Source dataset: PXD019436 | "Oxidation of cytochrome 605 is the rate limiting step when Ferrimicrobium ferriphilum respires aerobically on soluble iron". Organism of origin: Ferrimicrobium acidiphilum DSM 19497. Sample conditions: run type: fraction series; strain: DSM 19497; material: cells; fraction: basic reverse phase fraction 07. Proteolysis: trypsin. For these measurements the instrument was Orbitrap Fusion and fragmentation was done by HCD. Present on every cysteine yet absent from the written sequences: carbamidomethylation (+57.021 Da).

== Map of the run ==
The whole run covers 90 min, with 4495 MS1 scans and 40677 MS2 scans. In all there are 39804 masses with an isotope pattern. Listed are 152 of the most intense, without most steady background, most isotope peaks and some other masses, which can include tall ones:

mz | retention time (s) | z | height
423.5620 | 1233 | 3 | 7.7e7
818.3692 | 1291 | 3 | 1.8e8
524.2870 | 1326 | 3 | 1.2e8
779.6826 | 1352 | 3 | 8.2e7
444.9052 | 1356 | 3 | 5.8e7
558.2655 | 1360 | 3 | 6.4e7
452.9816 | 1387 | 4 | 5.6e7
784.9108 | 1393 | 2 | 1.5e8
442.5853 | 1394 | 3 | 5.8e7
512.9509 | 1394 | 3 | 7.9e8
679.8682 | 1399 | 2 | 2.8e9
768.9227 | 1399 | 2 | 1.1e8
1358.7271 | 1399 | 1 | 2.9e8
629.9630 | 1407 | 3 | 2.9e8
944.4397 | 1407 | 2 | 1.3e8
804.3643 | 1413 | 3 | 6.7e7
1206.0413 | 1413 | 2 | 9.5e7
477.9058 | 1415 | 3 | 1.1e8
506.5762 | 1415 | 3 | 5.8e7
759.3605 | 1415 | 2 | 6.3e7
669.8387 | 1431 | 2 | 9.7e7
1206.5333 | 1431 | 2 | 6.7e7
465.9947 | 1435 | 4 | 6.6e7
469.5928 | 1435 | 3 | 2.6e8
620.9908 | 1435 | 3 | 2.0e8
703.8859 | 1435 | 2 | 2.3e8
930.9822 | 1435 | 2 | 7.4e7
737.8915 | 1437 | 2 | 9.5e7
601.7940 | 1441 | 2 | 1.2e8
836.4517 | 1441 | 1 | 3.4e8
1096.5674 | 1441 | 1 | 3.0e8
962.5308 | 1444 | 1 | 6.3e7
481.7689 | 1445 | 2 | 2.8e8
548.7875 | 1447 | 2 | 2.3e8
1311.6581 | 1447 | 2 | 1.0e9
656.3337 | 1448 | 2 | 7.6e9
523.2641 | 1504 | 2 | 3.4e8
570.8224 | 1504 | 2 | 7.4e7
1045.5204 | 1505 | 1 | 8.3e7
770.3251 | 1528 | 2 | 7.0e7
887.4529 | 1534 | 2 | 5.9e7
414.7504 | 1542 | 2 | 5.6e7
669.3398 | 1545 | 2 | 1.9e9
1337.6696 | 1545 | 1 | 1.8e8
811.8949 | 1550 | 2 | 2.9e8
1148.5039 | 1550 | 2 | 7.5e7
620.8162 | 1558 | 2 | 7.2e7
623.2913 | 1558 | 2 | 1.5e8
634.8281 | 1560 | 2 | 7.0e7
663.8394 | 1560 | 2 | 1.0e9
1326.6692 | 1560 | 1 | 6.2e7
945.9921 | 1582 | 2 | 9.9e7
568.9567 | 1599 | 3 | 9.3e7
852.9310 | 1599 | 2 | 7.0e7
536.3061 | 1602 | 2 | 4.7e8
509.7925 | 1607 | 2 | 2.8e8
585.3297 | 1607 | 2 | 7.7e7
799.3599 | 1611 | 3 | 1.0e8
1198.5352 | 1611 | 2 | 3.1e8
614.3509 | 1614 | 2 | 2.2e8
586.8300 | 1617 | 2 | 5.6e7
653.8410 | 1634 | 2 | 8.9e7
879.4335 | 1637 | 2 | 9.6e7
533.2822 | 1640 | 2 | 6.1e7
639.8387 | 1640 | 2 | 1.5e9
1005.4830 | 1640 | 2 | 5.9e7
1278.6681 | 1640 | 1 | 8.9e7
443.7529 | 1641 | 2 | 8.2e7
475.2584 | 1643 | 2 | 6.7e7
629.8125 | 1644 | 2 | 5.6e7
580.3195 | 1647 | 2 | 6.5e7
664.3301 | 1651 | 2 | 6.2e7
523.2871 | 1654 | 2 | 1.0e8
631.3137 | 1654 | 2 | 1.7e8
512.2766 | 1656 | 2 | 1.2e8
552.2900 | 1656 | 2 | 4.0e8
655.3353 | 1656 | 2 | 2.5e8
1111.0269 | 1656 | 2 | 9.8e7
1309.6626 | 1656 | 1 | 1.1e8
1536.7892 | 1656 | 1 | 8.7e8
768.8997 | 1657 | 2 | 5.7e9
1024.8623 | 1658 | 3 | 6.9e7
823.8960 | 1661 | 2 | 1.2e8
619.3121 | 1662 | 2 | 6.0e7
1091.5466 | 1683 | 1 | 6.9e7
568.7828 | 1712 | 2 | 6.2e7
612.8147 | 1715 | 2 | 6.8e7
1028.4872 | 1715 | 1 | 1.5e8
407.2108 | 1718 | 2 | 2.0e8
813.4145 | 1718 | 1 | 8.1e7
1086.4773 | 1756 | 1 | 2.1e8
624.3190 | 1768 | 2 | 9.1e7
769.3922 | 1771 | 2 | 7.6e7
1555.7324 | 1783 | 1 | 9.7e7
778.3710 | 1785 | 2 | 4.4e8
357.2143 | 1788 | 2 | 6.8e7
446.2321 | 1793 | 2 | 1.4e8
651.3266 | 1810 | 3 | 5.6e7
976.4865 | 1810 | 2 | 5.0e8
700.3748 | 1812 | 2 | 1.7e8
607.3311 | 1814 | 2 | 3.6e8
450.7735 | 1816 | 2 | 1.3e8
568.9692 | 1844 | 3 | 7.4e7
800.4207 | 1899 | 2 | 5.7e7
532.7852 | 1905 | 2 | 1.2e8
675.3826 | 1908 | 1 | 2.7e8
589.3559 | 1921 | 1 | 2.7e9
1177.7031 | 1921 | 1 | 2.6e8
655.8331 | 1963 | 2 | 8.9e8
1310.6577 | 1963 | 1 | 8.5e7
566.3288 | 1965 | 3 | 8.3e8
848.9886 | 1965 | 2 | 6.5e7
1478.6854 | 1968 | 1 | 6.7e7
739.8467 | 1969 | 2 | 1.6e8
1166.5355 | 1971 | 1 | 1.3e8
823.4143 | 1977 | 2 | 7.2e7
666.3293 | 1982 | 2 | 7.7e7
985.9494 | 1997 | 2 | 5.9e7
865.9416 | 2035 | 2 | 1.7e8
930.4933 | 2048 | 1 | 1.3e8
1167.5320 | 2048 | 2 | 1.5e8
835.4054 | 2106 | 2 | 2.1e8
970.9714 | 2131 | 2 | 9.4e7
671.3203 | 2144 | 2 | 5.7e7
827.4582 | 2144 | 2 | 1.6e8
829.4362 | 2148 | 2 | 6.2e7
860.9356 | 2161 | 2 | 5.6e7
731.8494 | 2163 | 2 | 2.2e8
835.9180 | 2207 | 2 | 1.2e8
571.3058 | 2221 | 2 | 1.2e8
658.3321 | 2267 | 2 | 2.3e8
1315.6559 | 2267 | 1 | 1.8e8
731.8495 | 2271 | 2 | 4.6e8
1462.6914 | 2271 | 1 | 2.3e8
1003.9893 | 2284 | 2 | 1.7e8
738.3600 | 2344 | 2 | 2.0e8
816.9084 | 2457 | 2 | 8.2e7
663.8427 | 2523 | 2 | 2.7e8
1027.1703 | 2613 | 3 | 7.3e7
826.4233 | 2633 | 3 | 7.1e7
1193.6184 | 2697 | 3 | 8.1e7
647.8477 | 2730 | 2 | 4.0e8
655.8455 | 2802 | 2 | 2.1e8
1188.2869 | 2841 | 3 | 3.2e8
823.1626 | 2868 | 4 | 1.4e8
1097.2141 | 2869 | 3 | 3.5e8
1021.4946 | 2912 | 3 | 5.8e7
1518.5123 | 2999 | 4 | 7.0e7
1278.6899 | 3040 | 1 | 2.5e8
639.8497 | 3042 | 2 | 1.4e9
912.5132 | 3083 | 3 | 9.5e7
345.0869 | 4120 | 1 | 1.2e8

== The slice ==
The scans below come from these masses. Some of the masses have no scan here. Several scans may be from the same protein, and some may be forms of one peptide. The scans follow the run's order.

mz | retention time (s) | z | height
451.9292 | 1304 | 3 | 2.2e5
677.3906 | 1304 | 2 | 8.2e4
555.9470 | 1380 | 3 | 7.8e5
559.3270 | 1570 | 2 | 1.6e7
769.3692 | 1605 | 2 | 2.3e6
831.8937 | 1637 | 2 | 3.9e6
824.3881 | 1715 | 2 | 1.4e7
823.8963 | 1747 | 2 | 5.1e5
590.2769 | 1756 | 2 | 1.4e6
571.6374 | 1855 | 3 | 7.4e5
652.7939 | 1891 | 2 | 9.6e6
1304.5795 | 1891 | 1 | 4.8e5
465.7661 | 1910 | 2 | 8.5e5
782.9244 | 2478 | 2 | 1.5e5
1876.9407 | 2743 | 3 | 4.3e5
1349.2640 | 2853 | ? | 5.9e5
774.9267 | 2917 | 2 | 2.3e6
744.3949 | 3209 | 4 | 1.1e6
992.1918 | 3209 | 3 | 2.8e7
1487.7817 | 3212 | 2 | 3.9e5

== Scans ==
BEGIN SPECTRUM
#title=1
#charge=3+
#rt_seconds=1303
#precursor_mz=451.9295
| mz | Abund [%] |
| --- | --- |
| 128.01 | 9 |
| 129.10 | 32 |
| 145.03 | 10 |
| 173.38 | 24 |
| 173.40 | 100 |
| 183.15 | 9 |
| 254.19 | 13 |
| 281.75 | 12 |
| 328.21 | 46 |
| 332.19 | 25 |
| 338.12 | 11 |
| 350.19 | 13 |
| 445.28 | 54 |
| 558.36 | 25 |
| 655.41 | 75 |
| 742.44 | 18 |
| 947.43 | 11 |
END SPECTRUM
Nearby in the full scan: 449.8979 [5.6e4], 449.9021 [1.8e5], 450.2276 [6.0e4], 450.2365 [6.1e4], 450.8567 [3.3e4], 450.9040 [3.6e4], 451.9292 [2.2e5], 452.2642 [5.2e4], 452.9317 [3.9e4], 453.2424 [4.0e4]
Putative IDs: {"VKSPAESPLIGQK": "90%"}
Protein: DUF2029 domain-containing protein (FEAC_18350, A0A0D8FT68)
Matched peaks:
mz,ion
129.10,y1-H2O
328.21,y6(2+)
332.19,y3
350.19,b7(2+)
445.28,y4
558.36,y5
655.41,y6
742.44,y7

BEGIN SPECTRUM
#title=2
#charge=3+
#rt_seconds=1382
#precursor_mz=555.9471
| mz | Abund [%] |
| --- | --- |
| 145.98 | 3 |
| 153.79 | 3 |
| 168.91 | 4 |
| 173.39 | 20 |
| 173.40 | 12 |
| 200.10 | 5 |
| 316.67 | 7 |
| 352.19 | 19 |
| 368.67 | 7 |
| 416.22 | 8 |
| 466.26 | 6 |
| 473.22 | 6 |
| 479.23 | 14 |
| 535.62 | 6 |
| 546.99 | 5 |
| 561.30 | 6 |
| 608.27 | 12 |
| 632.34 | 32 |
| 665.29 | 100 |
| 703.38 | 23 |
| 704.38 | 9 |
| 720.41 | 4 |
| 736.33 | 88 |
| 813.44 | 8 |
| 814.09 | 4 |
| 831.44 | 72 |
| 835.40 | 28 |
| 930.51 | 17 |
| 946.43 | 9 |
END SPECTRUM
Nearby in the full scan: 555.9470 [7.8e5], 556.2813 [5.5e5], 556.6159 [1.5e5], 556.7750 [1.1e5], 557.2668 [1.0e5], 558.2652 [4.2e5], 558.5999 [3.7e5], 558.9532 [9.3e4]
Putative IDs: {"KSTPFAAQVAGETCAK": "99%"}
Protein: Small ribosomal subunit protein uS11 (rpsK, A0A0D8FX66)
Matched peaks:
mz,ion
200.10,internal AQ
316.67,b6(2+)
352.19,b7(2+)
368.67,y7(2+)
416.22,b8(2+)
473.22,y9-H2O(2+)
479.23,y4
561.30,b5
608.27,y5
632.34,b6
665.29,y6
703.38,b7
736.33,y7
813.44,b8-H2O
831.44,b8
835.40,y8
930.51,b9
946.43,y9-NH3

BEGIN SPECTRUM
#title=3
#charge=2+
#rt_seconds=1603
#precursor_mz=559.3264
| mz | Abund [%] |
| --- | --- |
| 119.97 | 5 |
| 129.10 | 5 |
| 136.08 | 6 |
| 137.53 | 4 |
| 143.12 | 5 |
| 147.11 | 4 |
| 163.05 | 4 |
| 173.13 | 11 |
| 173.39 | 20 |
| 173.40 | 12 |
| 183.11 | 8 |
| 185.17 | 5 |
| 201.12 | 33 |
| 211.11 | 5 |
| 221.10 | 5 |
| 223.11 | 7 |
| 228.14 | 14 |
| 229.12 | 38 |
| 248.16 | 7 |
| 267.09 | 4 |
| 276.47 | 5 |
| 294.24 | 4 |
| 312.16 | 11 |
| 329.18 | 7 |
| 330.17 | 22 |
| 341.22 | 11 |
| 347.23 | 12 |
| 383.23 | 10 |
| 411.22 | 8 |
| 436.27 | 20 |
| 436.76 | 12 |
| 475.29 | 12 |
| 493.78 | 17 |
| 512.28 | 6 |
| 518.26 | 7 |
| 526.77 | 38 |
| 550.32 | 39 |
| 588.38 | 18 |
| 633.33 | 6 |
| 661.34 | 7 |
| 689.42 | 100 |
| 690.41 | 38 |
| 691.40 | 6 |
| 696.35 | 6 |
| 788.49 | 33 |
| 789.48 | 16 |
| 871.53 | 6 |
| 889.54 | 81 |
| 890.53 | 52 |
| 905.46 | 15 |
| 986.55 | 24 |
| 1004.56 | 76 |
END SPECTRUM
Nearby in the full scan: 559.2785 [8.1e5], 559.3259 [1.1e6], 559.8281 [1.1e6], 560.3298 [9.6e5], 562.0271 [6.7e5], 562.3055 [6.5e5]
Putative IDs: {"IN[+0.9840]TVTIQVTK": "99%"}
Protein: Peptidyl-prolyl cis-trans isomerase (cypB, A0A0D8FTG1)
Matched peaks:
mz,ion
129.10,y1-H2O
147.11,y1
201.12,a2
211.11,b2-H2O
228.14,internal QV
229.12,b2
248.16,y2
312.16,b3-H2O
329.18,internal QVT
330.17,b3
341.22,internal IQV
347.23,y3
411.22,b4-H2O
436.27,y8-H2O(2+)
436.76,y8-NH3(2+)
475.29,y4
493.78,y9-H2O(2+)
550.32,p-H2O(2+)
588.38,y5
689.42,y6
788.49,y7
871.53,y8-H2O
889.54,y8
986.55,y9-H2O
1004.56,y9

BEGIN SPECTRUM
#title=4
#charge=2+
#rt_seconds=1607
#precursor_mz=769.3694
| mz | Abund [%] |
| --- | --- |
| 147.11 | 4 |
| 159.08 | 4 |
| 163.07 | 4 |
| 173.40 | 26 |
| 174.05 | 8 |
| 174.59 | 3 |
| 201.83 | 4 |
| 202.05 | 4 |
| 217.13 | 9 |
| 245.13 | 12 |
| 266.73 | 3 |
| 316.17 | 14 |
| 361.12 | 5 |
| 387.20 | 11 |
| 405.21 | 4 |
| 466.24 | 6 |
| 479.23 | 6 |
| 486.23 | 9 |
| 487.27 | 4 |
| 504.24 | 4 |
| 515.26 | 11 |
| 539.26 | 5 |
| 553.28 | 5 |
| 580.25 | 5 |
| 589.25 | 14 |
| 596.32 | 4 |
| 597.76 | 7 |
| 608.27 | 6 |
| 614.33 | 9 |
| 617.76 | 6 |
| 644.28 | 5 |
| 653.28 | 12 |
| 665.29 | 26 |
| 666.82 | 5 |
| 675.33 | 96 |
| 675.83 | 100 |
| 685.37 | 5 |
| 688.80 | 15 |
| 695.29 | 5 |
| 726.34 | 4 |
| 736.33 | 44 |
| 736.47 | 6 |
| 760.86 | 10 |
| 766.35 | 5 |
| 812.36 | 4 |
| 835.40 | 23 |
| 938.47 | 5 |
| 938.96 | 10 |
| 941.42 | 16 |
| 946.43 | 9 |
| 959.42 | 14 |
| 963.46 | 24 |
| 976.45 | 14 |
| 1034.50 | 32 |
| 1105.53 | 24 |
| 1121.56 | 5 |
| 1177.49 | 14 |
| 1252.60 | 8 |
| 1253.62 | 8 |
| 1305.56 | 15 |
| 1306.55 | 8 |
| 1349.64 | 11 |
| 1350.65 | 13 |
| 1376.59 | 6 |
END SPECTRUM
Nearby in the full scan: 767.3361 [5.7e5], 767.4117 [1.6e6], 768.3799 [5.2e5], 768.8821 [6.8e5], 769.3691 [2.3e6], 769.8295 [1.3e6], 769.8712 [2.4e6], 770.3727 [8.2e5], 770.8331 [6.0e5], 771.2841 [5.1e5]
Compared with scan 2, this peptide measures about 128.10 Da lighter. Recurring here: scan 2's y4, y5, y6, y7 and y8.
Putative IDs: {"STPFAAQVAGETCAK": "99%"}
Protein: Small ribosomal subunit protein uS11 (rpsK, A0A0D8FX66)
Matched peaks:
mz,ion
147.11,y1
217.13,internal PF-CO
245.13,internal PF
316.17,internal PFA
387.20,internal PFAA
479.23,y4
486.23,b5-H2O
515.26,internal PFAAQ
608.27,y5
614.33,internal PFAAQV
665.29,y6
666.82,y13-NH3(2+)
675.33,y13(2+)
675.83,y13(2+) 13C
736.33,y7
760.86,p-NH3(2+)
835.40,y8
946.43,y9-NH3
963.46,y9
1034.50,y10
1105.53,y11
1252.60,y12
1349.64,y13
1350.65,y13 13C

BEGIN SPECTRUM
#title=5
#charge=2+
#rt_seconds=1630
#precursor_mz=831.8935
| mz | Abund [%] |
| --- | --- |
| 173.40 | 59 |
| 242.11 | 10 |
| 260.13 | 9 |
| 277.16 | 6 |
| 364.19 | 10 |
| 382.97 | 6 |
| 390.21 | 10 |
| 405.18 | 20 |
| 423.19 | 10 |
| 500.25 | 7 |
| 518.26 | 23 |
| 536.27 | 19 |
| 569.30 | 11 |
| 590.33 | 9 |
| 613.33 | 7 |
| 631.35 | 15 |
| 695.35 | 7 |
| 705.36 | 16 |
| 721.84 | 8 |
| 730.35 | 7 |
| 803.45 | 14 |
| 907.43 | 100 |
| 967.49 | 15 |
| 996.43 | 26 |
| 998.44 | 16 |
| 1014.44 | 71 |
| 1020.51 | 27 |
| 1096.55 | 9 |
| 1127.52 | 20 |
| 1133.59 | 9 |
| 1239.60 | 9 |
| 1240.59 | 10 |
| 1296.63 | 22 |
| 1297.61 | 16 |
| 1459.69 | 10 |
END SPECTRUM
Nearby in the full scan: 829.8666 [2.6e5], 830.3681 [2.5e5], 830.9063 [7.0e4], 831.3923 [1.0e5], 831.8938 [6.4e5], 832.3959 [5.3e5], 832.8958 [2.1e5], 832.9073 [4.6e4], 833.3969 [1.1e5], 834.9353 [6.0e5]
Putative IDs: {"TASYLLP[+15.9949]DGCPNPNK": "35%"}
Protein: Peptidyl-prolyl cis-trans isomerase (cypB, A0A0D8FTG1), if the peptide is right
Matched peaks:
mz,ion
242.11,b3-H2O
260.13,b3
364.19,internal SYL
405.18,b4-H2O
423.19,b4
518.26,b5-H2O
536.27,b5
569.30,y5
631.35,b6-H2O
996.43,y9-H2O
1014.44,y9
1127.52,y10
1240.59,y11

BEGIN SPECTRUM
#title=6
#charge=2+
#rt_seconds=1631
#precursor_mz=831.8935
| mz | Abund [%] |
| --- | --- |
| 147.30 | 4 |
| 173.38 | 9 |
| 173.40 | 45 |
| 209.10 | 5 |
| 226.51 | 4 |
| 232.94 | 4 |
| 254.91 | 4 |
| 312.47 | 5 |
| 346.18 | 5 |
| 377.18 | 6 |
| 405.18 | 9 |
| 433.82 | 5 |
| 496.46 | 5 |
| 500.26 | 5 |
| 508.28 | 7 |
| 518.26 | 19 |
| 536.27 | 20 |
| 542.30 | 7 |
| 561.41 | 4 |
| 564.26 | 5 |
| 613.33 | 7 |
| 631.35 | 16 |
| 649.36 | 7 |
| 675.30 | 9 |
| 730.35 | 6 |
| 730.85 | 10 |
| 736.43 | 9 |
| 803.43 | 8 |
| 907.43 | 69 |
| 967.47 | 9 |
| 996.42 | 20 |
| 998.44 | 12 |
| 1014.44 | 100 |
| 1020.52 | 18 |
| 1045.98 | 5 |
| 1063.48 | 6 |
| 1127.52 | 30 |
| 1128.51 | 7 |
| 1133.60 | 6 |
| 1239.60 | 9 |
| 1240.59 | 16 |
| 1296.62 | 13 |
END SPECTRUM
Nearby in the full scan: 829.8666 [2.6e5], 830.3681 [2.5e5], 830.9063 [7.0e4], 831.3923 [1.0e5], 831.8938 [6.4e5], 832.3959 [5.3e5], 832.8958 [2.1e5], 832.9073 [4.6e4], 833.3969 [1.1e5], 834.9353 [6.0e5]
Putative IDs: {"TASYLLPDGCP[+15.9949]NPNK": "10%", "TASYLLPDGCPNP[+15.9949]NK": "10%", "TASYLLP[+15.9949]DGCPNPNK": "10%"}
Localization is not certain.
Protein: Peptidyl-prolyl cis-trans isomerase (cypB, A0A0D8FTG1), if the peptide is right
Matched peaks (top candidate):
mz,ion
405.18,b4-H2O
518.26,b5-H2O
536.27,b5
564.26,y10(2+)
631.35,b6-H2O
649.36,b6
996.42,y9-H2O
1014.44,y9
1127.52,y10
1240.59,y11

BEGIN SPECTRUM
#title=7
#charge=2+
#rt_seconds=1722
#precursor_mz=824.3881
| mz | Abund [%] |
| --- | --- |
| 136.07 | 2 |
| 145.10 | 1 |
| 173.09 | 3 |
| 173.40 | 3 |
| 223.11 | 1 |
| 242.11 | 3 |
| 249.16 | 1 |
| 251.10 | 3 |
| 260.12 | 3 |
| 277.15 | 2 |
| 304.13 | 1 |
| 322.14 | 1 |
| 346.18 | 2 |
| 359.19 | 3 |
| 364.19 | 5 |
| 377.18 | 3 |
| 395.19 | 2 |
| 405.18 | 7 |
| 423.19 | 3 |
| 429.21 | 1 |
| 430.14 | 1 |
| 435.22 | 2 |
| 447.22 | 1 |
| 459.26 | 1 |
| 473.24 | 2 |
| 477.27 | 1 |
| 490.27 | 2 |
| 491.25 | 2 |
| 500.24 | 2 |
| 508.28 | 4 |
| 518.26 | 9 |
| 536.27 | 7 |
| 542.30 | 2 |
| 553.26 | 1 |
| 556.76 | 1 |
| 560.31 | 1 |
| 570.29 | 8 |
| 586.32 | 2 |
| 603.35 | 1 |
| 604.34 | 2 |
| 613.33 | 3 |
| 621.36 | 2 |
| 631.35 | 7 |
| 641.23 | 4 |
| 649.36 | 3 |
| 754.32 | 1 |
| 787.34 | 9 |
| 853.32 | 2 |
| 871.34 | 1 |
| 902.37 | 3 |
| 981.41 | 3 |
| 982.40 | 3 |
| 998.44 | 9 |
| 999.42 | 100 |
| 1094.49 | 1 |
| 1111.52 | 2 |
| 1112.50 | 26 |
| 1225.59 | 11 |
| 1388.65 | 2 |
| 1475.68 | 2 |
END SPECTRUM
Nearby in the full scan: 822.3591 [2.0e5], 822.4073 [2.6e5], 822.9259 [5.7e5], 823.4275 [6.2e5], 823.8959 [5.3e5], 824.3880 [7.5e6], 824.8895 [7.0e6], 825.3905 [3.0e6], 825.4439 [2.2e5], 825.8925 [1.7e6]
Putative IDs: {"TASYLLPDGCPNPN[+0.9840]K": "95%"}
Protein: Peptidyl-prolyl cis-trans isomerase (cypB, A0A0D8FTG1)
Matched peaks:
mz,ion
136.07,Y immonium
145.10,a2
173.09,b2
223.11,internal SY-CO
242.11,b3-H2O
249.16,internal YL-CO
251.10,internal SY
260.12,b3
277.15,internal YL
304.13,internal ASY-H2O
322.14,internal ASY
346.18,internal SYL-H2O
359.19,y3
364.19,internal SYL
395.19,a4
405.18,b4-H2O
423.19,b4
430.14,internal PDGC
435.22,internal ASYL
473.24,y4
477.27,internal SYLL
508.28,a5
518.26,b5-H2O
536.27,b5
553.26,y5-NH3
556.76,y10(2+)
570.29,y5
621.36,a6
631.35,b6-H2O
641.23,internal PDGCPN
649.36,b6
787.34,y7
902.37,y8
981.41,y9-H2O
982.40,y9-NH3
999.42,y9
1094.49,y10-H2O
1112.50,y10
1225.59,y11
1388.65,y12
1475.68,y13

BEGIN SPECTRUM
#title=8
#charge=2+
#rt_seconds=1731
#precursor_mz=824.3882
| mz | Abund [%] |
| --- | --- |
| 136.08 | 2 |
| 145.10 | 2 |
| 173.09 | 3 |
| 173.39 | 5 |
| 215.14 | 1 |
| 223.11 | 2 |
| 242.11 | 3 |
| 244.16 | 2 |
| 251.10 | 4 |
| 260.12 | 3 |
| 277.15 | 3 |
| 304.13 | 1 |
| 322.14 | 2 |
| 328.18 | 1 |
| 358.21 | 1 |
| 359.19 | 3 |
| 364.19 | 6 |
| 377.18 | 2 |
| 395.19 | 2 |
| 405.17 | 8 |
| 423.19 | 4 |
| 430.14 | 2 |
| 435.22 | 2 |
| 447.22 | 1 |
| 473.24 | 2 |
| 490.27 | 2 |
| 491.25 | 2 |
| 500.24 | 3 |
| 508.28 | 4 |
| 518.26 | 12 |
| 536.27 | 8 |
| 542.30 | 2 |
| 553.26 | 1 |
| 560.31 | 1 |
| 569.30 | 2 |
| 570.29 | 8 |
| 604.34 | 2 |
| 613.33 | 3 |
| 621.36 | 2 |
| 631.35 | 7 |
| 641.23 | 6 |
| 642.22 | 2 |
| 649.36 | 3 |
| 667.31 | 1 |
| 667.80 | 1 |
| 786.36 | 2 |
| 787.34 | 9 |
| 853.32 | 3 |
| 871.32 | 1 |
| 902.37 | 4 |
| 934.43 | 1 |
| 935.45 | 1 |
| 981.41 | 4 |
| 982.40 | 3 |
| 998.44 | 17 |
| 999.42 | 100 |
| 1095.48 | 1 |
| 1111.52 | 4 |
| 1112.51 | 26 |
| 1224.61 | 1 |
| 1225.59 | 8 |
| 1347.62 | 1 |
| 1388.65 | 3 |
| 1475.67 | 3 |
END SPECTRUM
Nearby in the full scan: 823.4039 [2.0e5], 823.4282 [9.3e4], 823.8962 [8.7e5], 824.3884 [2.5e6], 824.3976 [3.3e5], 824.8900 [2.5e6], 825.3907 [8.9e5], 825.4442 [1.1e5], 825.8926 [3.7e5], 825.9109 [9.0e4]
The same precursor as scan 7 and at about the same time. Recurring here: scan 7's y5, y7, y8, y9, y10, y11, y12 and y13.
Putative IDs: {"TASYLLPDGCPNPN[+0.9840]K": "85%", "TASYLLPDGCPN[+0.9840]PNK": "10%"}
Localization is not certain.
Protein: Peptidyl-prolyl cis-trans isomerase (cypB, A0A0D8FTG1)
Matched peaks (top candidate):
mz,ion
136.08,Y immonium
145.10,a2
173.09,b2
223.11,internal SY-CO
242.11,b3-H2O
251.10,internal SY
260.12,b3
277.15,internal YL
304.13,internal ASY-H2O
322.14,internal ASY
359.19,y3
364.19,internal SYL
395.19,a4
405.17,b4-H2O
423.19,b4
430.14,internal PDGC
435.22,internal ASYL
473.24,y4
508.28,a5
518.26,b5-H2O
536.27,b5
553.26,y5-NH3
570.29,y5
621.36,a6
631.35,b6-H2O
641.23,internal PDGCPN
649.36,b6
787.34,y7
902.37,y8
981.41,y9-H2O
982.40,y9-NH3
999.42,y9
1095.48,y10-NH3
1112.51,y10
1225.59,y11
1388.65,y12
1475.67,y13

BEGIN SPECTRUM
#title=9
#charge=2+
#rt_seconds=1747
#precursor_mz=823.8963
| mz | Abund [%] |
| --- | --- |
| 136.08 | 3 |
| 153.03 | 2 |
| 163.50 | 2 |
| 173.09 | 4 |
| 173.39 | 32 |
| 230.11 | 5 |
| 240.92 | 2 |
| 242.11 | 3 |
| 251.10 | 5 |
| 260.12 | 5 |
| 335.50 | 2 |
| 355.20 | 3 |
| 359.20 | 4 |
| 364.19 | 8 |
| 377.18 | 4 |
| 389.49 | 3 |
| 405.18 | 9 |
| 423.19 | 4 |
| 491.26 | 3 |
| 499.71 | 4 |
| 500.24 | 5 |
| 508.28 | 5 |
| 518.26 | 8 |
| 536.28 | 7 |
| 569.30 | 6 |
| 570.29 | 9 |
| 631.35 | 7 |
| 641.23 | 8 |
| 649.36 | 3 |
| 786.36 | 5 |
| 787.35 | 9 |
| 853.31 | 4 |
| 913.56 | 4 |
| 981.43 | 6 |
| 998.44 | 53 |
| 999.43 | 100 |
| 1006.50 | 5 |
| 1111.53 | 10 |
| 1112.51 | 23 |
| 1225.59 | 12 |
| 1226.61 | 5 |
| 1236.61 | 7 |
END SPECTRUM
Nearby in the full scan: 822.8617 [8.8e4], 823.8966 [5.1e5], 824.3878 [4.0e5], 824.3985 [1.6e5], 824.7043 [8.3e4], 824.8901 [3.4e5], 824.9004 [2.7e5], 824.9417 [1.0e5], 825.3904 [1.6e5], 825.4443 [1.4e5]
Compared with scan 7, this peptide measures about 0.98 Da lighter. The peaks in common include scan 7's b2, b3, b4, b5 and b6. Shifted by that mass: that scan's y5 to 569.30, y7 to 786.36, y9 to 998.44, y10 to 1111.53.
Putative IDs: {"TASYLLPDGCPNPNK": "99%"}
Protein: Peptidyl-prolyl cis-trans isomerase (cypB, A0A0D8FTG1)
Matched peaks:
mz,ion
136.08,Y immonium
173.09,b2
242.11,b3-H2O
260.12,b3
364.19,internal SYL
405.18,b4-H2O
423.19,b4
499.71,y9(2+)
508.28,a5
518.26,b5-H2O
536.28,b5
569.30,y5
631.35,b6-H2O
641.23,internal PDGCPN
649.36,b6
786.36,y7
981.43,y9-NH3
998.44,y9
1111.53,y10

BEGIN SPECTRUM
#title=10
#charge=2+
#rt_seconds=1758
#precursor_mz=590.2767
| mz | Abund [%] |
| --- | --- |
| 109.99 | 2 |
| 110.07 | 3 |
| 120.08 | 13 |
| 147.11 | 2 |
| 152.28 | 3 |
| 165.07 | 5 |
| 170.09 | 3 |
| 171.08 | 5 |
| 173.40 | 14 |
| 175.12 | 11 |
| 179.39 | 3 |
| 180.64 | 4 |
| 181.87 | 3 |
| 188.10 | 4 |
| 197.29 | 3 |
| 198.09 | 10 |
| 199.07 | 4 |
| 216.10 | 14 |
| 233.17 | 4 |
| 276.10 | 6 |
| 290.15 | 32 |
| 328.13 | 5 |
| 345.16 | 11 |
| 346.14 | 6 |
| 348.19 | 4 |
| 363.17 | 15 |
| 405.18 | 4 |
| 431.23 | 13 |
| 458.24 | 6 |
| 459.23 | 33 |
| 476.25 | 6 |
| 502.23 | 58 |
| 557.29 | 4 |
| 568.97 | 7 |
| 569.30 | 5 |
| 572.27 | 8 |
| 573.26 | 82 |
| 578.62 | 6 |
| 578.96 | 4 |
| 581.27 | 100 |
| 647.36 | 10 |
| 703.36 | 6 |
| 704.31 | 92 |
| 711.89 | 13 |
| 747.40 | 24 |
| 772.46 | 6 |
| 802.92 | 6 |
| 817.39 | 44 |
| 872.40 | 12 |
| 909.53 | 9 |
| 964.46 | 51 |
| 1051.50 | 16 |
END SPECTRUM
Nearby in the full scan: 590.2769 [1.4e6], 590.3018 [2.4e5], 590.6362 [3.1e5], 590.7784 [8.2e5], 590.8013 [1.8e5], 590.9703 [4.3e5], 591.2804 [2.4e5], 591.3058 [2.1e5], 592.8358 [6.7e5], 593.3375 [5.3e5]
Putative IDs: {"QSFLMAPDDR": "99%"}
Protein: Putative deoxyribonuclease YcfH (ycfH, A0A0D8FX32)
Matched peaks:
mz,ion
120.08,F immonium
175.12,y1
188.10,a2
198.09,b2-H2O
199.07,b2-NH3
216.10,b2
290.15,y2
345.16,b3-H2O
346.14,b3-NH3
348.19,internal SFL
363.17,b3
405.18,y3
458.24,b4-H2O
459.23,b4-NH3
476.25,b4
502.23,y4
573.26,y5
581.27,p-H2O(2+)
704.31,y6
817.39,y7
872.40,b8-H2O
964.46,y8
1051.50,y9

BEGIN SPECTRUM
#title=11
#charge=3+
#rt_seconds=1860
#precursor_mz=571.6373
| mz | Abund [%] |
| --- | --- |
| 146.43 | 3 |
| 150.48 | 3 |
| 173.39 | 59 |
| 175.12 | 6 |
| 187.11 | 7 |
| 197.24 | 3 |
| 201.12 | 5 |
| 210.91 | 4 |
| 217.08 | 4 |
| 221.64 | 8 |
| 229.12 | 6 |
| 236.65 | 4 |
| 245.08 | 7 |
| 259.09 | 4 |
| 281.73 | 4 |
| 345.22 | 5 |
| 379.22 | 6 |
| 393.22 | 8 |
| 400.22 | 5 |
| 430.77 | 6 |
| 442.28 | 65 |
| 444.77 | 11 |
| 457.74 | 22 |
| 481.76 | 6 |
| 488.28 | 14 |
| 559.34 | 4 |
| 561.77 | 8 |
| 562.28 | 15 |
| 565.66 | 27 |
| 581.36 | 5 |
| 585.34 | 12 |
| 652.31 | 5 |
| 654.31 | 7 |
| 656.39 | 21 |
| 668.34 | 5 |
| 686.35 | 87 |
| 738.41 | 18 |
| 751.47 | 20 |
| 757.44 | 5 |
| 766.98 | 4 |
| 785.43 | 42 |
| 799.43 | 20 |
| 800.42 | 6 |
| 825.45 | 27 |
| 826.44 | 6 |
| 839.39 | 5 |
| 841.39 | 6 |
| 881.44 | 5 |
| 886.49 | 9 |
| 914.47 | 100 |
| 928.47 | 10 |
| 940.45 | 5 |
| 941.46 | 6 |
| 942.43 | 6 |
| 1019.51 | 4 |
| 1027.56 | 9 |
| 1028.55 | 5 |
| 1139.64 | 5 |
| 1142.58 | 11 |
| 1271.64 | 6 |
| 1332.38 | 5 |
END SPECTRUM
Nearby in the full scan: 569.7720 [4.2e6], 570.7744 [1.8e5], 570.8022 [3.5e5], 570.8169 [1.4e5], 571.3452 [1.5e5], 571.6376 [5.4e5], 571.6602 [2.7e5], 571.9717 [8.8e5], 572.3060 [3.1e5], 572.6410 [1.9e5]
Putative IDs: {"FARPLAEEIDEPLGR": "99%"}
Protein: 6-aminohexanoate-cyclic-dimer hydrolase (nylA1, A0A0D8FVF4)
Matched peaks:
mz,ion
175.12,y1
201.12,internal ID-CO
217.08,internal DE-CO
221.64,y4(2+)
229.12,internal ID
245.08,internal DE
259.09,internal EE
345.22,y3
393.22,b7(2+)
400.22,y7(2+)
442.28,y4
457.74,b8(2+)
585.34,b5
656.39,b6
668.34,y6-H2O
686.35,y6
757.44,a7
785.43,b7
799.43,y7
914.47,b8
928.47,y8
1027.56,b9
1142.58,b10
1271.64,b11

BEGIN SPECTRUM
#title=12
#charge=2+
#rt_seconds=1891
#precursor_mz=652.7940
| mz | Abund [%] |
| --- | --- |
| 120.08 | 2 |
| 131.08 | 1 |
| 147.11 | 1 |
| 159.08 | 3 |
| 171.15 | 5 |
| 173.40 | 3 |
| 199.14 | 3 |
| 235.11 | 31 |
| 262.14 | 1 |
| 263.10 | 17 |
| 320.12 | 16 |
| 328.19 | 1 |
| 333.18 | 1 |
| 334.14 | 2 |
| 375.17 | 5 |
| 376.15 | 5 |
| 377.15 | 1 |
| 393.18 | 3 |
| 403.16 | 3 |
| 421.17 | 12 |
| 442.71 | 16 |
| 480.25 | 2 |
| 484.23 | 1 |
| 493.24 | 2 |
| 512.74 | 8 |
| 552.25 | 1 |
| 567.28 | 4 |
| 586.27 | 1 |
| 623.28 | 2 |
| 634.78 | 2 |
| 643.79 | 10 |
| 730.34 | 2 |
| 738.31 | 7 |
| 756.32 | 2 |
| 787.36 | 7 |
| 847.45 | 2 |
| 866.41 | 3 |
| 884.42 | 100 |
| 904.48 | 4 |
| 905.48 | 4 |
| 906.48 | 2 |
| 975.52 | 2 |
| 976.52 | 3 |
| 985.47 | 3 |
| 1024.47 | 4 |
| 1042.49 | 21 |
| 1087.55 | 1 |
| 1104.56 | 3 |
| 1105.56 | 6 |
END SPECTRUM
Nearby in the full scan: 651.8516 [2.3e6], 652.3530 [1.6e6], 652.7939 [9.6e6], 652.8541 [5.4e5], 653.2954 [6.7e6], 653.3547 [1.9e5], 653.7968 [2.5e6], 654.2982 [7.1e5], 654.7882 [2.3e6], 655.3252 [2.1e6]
Putative IDs: {"DFGTPGYSFADK": "99%"}
Protein: Peptidyl-prolyl cis-trans isomerase (cypB, A0A0D8FTG1)
Matched peaks:
mz,ion
120.08,F immonium
131.08,internal GT-CO
147.11,y1
159.08,internal GT
235.11,a2
262.14,y2
263.10,b2
320.12,b3
333.18,y3
334.14,internal FAD
393.18,a4
403.16,b4-H2O
421.17,b4
442.71,y8(2+)
480.25,y4
484.23,y9-H2O(2+)
493.24,y9(2+)
512.74,y10-H2O(2+)
552.25,internal PGYSF
567.28,y5
586.27,y11-H2O(2+)
623.28,internal PGYSFA
643.79,p-H2O(2+)
730.34,y6
738.31,b7
787.36,y7
866.41,y8-H2O
884.42,y8
985.47,y9
1024.47,y10-H2O
1042.49,y10

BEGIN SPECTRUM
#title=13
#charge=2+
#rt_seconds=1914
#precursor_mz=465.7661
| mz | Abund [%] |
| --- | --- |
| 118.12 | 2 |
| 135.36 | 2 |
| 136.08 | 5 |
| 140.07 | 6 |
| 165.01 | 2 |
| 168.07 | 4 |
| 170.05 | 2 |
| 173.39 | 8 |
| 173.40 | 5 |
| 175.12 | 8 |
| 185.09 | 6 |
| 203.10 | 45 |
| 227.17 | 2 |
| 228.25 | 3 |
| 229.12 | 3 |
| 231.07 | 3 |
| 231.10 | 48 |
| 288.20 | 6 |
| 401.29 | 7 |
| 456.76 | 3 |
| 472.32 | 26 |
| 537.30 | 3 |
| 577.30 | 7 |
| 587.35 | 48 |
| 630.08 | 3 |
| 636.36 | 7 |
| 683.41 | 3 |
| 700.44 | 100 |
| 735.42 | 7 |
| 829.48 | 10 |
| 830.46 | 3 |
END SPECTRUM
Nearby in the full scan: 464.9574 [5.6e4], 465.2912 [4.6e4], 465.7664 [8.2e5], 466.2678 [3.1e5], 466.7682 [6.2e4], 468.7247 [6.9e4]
Putative IDs: no confident match

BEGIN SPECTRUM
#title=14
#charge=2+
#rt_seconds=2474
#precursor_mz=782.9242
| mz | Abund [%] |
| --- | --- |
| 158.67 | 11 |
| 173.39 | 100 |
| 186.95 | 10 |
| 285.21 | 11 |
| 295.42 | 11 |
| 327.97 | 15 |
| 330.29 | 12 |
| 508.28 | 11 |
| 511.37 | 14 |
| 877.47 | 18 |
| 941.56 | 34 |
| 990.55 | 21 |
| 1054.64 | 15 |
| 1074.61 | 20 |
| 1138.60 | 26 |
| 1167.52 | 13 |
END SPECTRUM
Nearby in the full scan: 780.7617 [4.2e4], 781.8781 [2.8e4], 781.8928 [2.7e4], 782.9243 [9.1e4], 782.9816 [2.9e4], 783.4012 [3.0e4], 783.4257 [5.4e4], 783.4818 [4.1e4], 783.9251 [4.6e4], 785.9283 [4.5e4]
Putative IDs: {"GLGSIM[+15.9949]LEQLAAFAK": "60%"}
Protein: Acetyltransferase Pat (FEAC_21050, A0A0D8FS62), if the peptide is right
Matched peaks:
mz,ion
877.47,y8
990.55,y9

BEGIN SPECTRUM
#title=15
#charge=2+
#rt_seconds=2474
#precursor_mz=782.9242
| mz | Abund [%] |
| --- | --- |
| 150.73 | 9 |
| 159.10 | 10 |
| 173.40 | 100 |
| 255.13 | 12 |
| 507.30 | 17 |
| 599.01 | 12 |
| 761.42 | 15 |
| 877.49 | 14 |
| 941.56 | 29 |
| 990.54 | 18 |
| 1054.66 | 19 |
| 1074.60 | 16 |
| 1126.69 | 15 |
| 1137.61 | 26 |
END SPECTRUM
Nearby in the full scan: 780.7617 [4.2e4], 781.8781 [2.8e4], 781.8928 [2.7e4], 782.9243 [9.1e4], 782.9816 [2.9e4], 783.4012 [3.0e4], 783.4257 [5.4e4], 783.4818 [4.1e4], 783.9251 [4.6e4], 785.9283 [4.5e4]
Putative IDs: {"GLGSIM[+15.9949]LEQLAAFAK": "90%"}
Protein: Acetyltransferase Pat (FEAC_21050, A0A0D8FS62)
Matched peaks:
mz,ion
507.30,y5
877.49,y8
990.54,y9
1137.61,y10

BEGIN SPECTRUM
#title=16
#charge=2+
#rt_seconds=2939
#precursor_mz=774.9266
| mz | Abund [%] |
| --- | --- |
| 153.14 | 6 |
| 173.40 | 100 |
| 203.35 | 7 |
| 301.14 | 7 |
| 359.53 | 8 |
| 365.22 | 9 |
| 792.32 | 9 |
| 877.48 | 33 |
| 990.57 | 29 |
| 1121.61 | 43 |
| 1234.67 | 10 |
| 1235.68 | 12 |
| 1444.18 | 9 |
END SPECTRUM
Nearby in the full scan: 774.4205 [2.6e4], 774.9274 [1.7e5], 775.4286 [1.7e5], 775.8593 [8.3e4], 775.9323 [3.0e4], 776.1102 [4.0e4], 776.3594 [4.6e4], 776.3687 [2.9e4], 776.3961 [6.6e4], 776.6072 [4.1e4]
Putative IDs: {"GLGSIMLEQLAAFAK": "90%"}
Protein: Acetyltransferase Pat (FEAC_21050, A0A0D8FS62)
Matched peaks:
mz,ion
365.22,y3
877.48,y8
990.57,y9
1121.61,y10
1234.67,y11
1235.68,y11 13C

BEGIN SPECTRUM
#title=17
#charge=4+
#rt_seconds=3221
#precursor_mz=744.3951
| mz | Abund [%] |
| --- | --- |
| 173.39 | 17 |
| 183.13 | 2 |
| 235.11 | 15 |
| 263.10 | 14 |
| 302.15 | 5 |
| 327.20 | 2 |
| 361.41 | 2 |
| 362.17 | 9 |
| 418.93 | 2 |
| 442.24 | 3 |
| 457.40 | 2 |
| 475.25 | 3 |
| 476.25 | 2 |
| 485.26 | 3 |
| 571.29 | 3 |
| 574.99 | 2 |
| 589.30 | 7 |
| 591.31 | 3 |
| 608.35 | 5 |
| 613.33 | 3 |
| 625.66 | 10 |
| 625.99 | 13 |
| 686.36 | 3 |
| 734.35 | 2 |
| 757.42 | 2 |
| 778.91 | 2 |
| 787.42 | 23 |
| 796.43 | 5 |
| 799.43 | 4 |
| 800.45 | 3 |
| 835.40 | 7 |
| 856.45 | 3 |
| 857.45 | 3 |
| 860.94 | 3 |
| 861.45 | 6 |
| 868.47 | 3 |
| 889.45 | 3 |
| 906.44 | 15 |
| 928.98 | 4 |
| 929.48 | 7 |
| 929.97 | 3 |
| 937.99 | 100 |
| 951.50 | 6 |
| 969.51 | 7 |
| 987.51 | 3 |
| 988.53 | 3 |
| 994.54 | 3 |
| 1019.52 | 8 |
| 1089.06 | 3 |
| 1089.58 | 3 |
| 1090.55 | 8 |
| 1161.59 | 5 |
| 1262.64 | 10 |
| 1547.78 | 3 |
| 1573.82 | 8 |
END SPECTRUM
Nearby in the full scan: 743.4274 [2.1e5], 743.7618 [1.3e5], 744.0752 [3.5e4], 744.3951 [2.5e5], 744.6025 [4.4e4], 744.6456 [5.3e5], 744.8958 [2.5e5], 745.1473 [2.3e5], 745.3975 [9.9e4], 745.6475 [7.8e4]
Putative IDs: {"DFVLNPLSTLPGFPTLTAAIATYEHASK": "99%"}
Protein: Uncharacterized protein (FEAC_02000, A0A0D8FZ10)
Matched peaks:
mz,ion
235.11,a2
263.10,b2
302.15,internal PGF
327.20,internal VLN
362.17,b3
442.24,y4
475.25,b4
571.29,y5
589.30,b5
613.33,internal PGFPTL
625.66,y18(3+)
625.99,y18(3+) 13C
686.36,b6
734.35,y6
778.91,y15-NH3(2+)
787.42,y15(2+)
799.43,b7
835.40,y7
860.94,y16(2+)
861.45,y16(2+) 13C
868.47,b8-H2O
889.45,y17(2+)
906.44,y8
928.98,y18-H2O(2+)
929.48,y18-NH3(2+)
937.99,y18(2+)
969.51,b9-H2O
987.51,b9
994.54,y19(2+)
1019.52,y9
1090.55,y10
1161.59,y11
1262.64,y12
1573.82,y15

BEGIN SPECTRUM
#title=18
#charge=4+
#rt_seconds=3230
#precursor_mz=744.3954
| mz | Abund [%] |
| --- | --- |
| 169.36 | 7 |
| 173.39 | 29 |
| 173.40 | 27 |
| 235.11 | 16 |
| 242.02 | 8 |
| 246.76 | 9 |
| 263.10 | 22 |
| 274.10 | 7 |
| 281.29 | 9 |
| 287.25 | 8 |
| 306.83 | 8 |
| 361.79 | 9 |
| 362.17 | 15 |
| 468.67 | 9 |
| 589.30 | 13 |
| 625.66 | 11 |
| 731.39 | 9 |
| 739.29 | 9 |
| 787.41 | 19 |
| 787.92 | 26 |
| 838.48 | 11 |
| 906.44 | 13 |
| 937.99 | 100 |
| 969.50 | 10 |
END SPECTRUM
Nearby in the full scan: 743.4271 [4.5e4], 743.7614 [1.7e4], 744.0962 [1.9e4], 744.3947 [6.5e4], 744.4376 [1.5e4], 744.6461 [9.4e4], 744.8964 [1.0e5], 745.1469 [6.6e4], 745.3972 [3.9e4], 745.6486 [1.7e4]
The same precursor as scan 17 and at about the same time. The peaks in common include that scan's b2, b3, b5, y8, y15(2+), y18(2+) and y18(3+).
Putative IDs: {"DFVLNPLSTLPGFPTLTAAIATYEHASK": "60%"}
Protein: Uncharacterized protein (FEAC_02000, A0A0D8FZ10), if the peptide is right
Matched peaks:
mz,ion
235.11,a2
263.10,b2
362.17,b3
589.30,b5
625.66,y18(3+)
787.41,y15(2+)
787.92,y15(2+) 13C
906.44,y8
937.99,y18(2+)
969.50,b9-H2O

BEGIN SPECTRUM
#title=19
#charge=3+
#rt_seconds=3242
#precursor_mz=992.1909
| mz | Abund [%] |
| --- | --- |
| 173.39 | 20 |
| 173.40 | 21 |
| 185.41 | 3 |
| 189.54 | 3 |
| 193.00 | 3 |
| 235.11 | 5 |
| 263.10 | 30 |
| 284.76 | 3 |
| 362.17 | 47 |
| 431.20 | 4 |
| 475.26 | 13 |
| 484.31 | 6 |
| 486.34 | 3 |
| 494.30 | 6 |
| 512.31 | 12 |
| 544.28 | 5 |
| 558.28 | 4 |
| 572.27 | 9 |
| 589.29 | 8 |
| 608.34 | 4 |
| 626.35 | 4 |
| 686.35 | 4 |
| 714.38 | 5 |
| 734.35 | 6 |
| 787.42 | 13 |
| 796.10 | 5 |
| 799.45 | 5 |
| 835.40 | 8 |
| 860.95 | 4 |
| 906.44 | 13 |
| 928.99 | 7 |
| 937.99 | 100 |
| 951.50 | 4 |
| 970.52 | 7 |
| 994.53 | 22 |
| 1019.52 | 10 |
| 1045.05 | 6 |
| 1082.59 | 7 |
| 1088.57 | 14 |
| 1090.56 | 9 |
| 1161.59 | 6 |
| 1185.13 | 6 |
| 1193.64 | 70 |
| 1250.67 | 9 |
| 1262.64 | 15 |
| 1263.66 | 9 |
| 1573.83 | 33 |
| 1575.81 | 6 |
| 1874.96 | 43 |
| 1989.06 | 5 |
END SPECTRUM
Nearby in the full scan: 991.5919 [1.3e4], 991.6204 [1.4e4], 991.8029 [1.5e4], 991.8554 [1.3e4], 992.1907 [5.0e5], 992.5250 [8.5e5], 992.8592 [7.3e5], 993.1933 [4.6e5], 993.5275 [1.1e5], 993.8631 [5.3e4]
The same neutral mass as scan 17, at another charge and at about the same time. Shared peaks include that scan's y10, y11, y12, y15, y15(2+), y16(2+), y18(2+) and y19(2+).
Putative IDs: {"DFVLNPLSTLPGFPTLTAAIATYEHASK": "99%"}
Protein: Uncharacterized protein (FEAC_02000, A0A0D8FZ10)
Matched peaks:
mz,ion
235.11,a2
263.10,b2
362.17,b3
475.26,b4
512.31,internal PLSTL
572.27,b5-NH3
589.29,b5
686.35,b6
734.35,y6
787.42,y15(2+)
799.45,b7
835.40,y7
860.95,y16(2+)
906.44,y8
928.99,y18-H2O(2+)
937.99,y18(2+)
994.53,y19(2+)
1019.52,y9
1045.05,y20(2+)
1082.59,b10-H2O
1088.57,y21(2+)
1090.56,y10
1161.59,y11
1185.13,y23-NH3(2+)
1193.64,y23(2+)
1250.67,y24(2+)
1262.64,y12
1573.83,y15
1874.96,y18

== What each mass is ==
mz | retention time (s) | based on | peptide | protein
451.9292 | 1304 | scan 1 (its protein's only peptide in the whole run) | VKSPAESPLIGQK | DUF2029 domain-containing protein (A0A0D8FT68) (rests on one peptide)
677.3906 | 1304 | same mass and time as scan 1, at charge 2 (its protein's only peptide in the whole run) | VKSPAESPLIGQK | DUF2029 domain-containing protein (A0A0D8FT68) (rests on one peptide)
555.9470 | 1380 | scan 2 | KSTPFAAQVAGETCAK | rpsK
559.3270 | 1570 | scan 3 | IN[+0.9840]TVTIQVTK | cypB
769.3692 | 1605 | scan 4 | STPFAAQVAGETCAK | rpsK
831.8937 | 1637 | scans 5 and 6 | TASYLLP[+15.9949]DGCPNPNK (only a guess) | cypB, if the peptide is right
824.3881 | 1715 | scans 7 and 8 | TASYLLPDGCPNPN[+0.9840]K | cypB
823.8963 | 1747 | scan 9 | TASYLLPDGCPNPNK | cypB
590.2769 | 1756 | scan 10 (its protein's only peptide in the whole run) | QSFLMAPDDR | ycfH (rests on one peptide)
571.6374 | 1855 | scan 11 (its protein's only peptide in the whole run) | FARPLAEEIDEPLGR | nylA1 (rests on one peptide)
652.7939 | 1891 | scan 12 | DFGTPGYSFADK | cypB
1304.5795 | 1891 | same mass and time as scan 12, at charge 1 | DFGTPGYSFADK | cypB
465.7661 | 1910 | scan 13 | unknown | -
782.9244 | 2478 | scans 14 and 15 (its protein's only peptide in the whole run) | GLGSIM[+15.9949]LEQLAAFAK | Acetyltransferase Pat (A0A0D8FS62) (rests on one peptide)
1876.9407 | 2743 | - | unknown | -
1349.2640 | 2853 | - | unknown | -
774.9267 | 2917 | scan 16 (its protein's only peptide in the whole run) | GLGSIMLEQLAAFAK | Acetyltransferase Pat (A0A0D8FS62) (rests on one peptide)
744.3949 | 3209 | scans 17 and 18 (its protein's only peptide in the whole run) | DFVLNPLSTLPGFPTLTAAIATYEHASK | Uncharacterized protein (A0A0D8FZ10) (rests on one peptide)
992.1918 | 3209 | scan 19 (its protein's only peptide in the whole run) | DFVLNPLSTLPGFPTLTAAIATYEHASK | Uncharacterized protein (A0A0D8FZ10) (rests on one peptide)
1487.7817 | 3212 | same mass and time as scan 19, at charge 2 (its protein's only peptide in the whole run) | DFVLNPLSTLPGFPTLTAAIATYEHASK | Uncharacterized protein (A0A0D8FZ10) (rests on one peptide)

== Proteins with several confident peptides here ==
- Scans 2 and 4: 2 peptides of Small ribosomal subunit protein uS11 (rpsK, A0A0D8FX66). These scans cover residues 60-75 of its 132 residues.
- Scans 3, 7, 8, 9 and 12: 3 peptides of Peptidyl-prolyl cis-trans isomerase (cypB, A0A0D8FTG1). These scans cover residues 71-85, 166-177 and 255-264 of its 264 residues. Scans 5 and 6 may belong here too.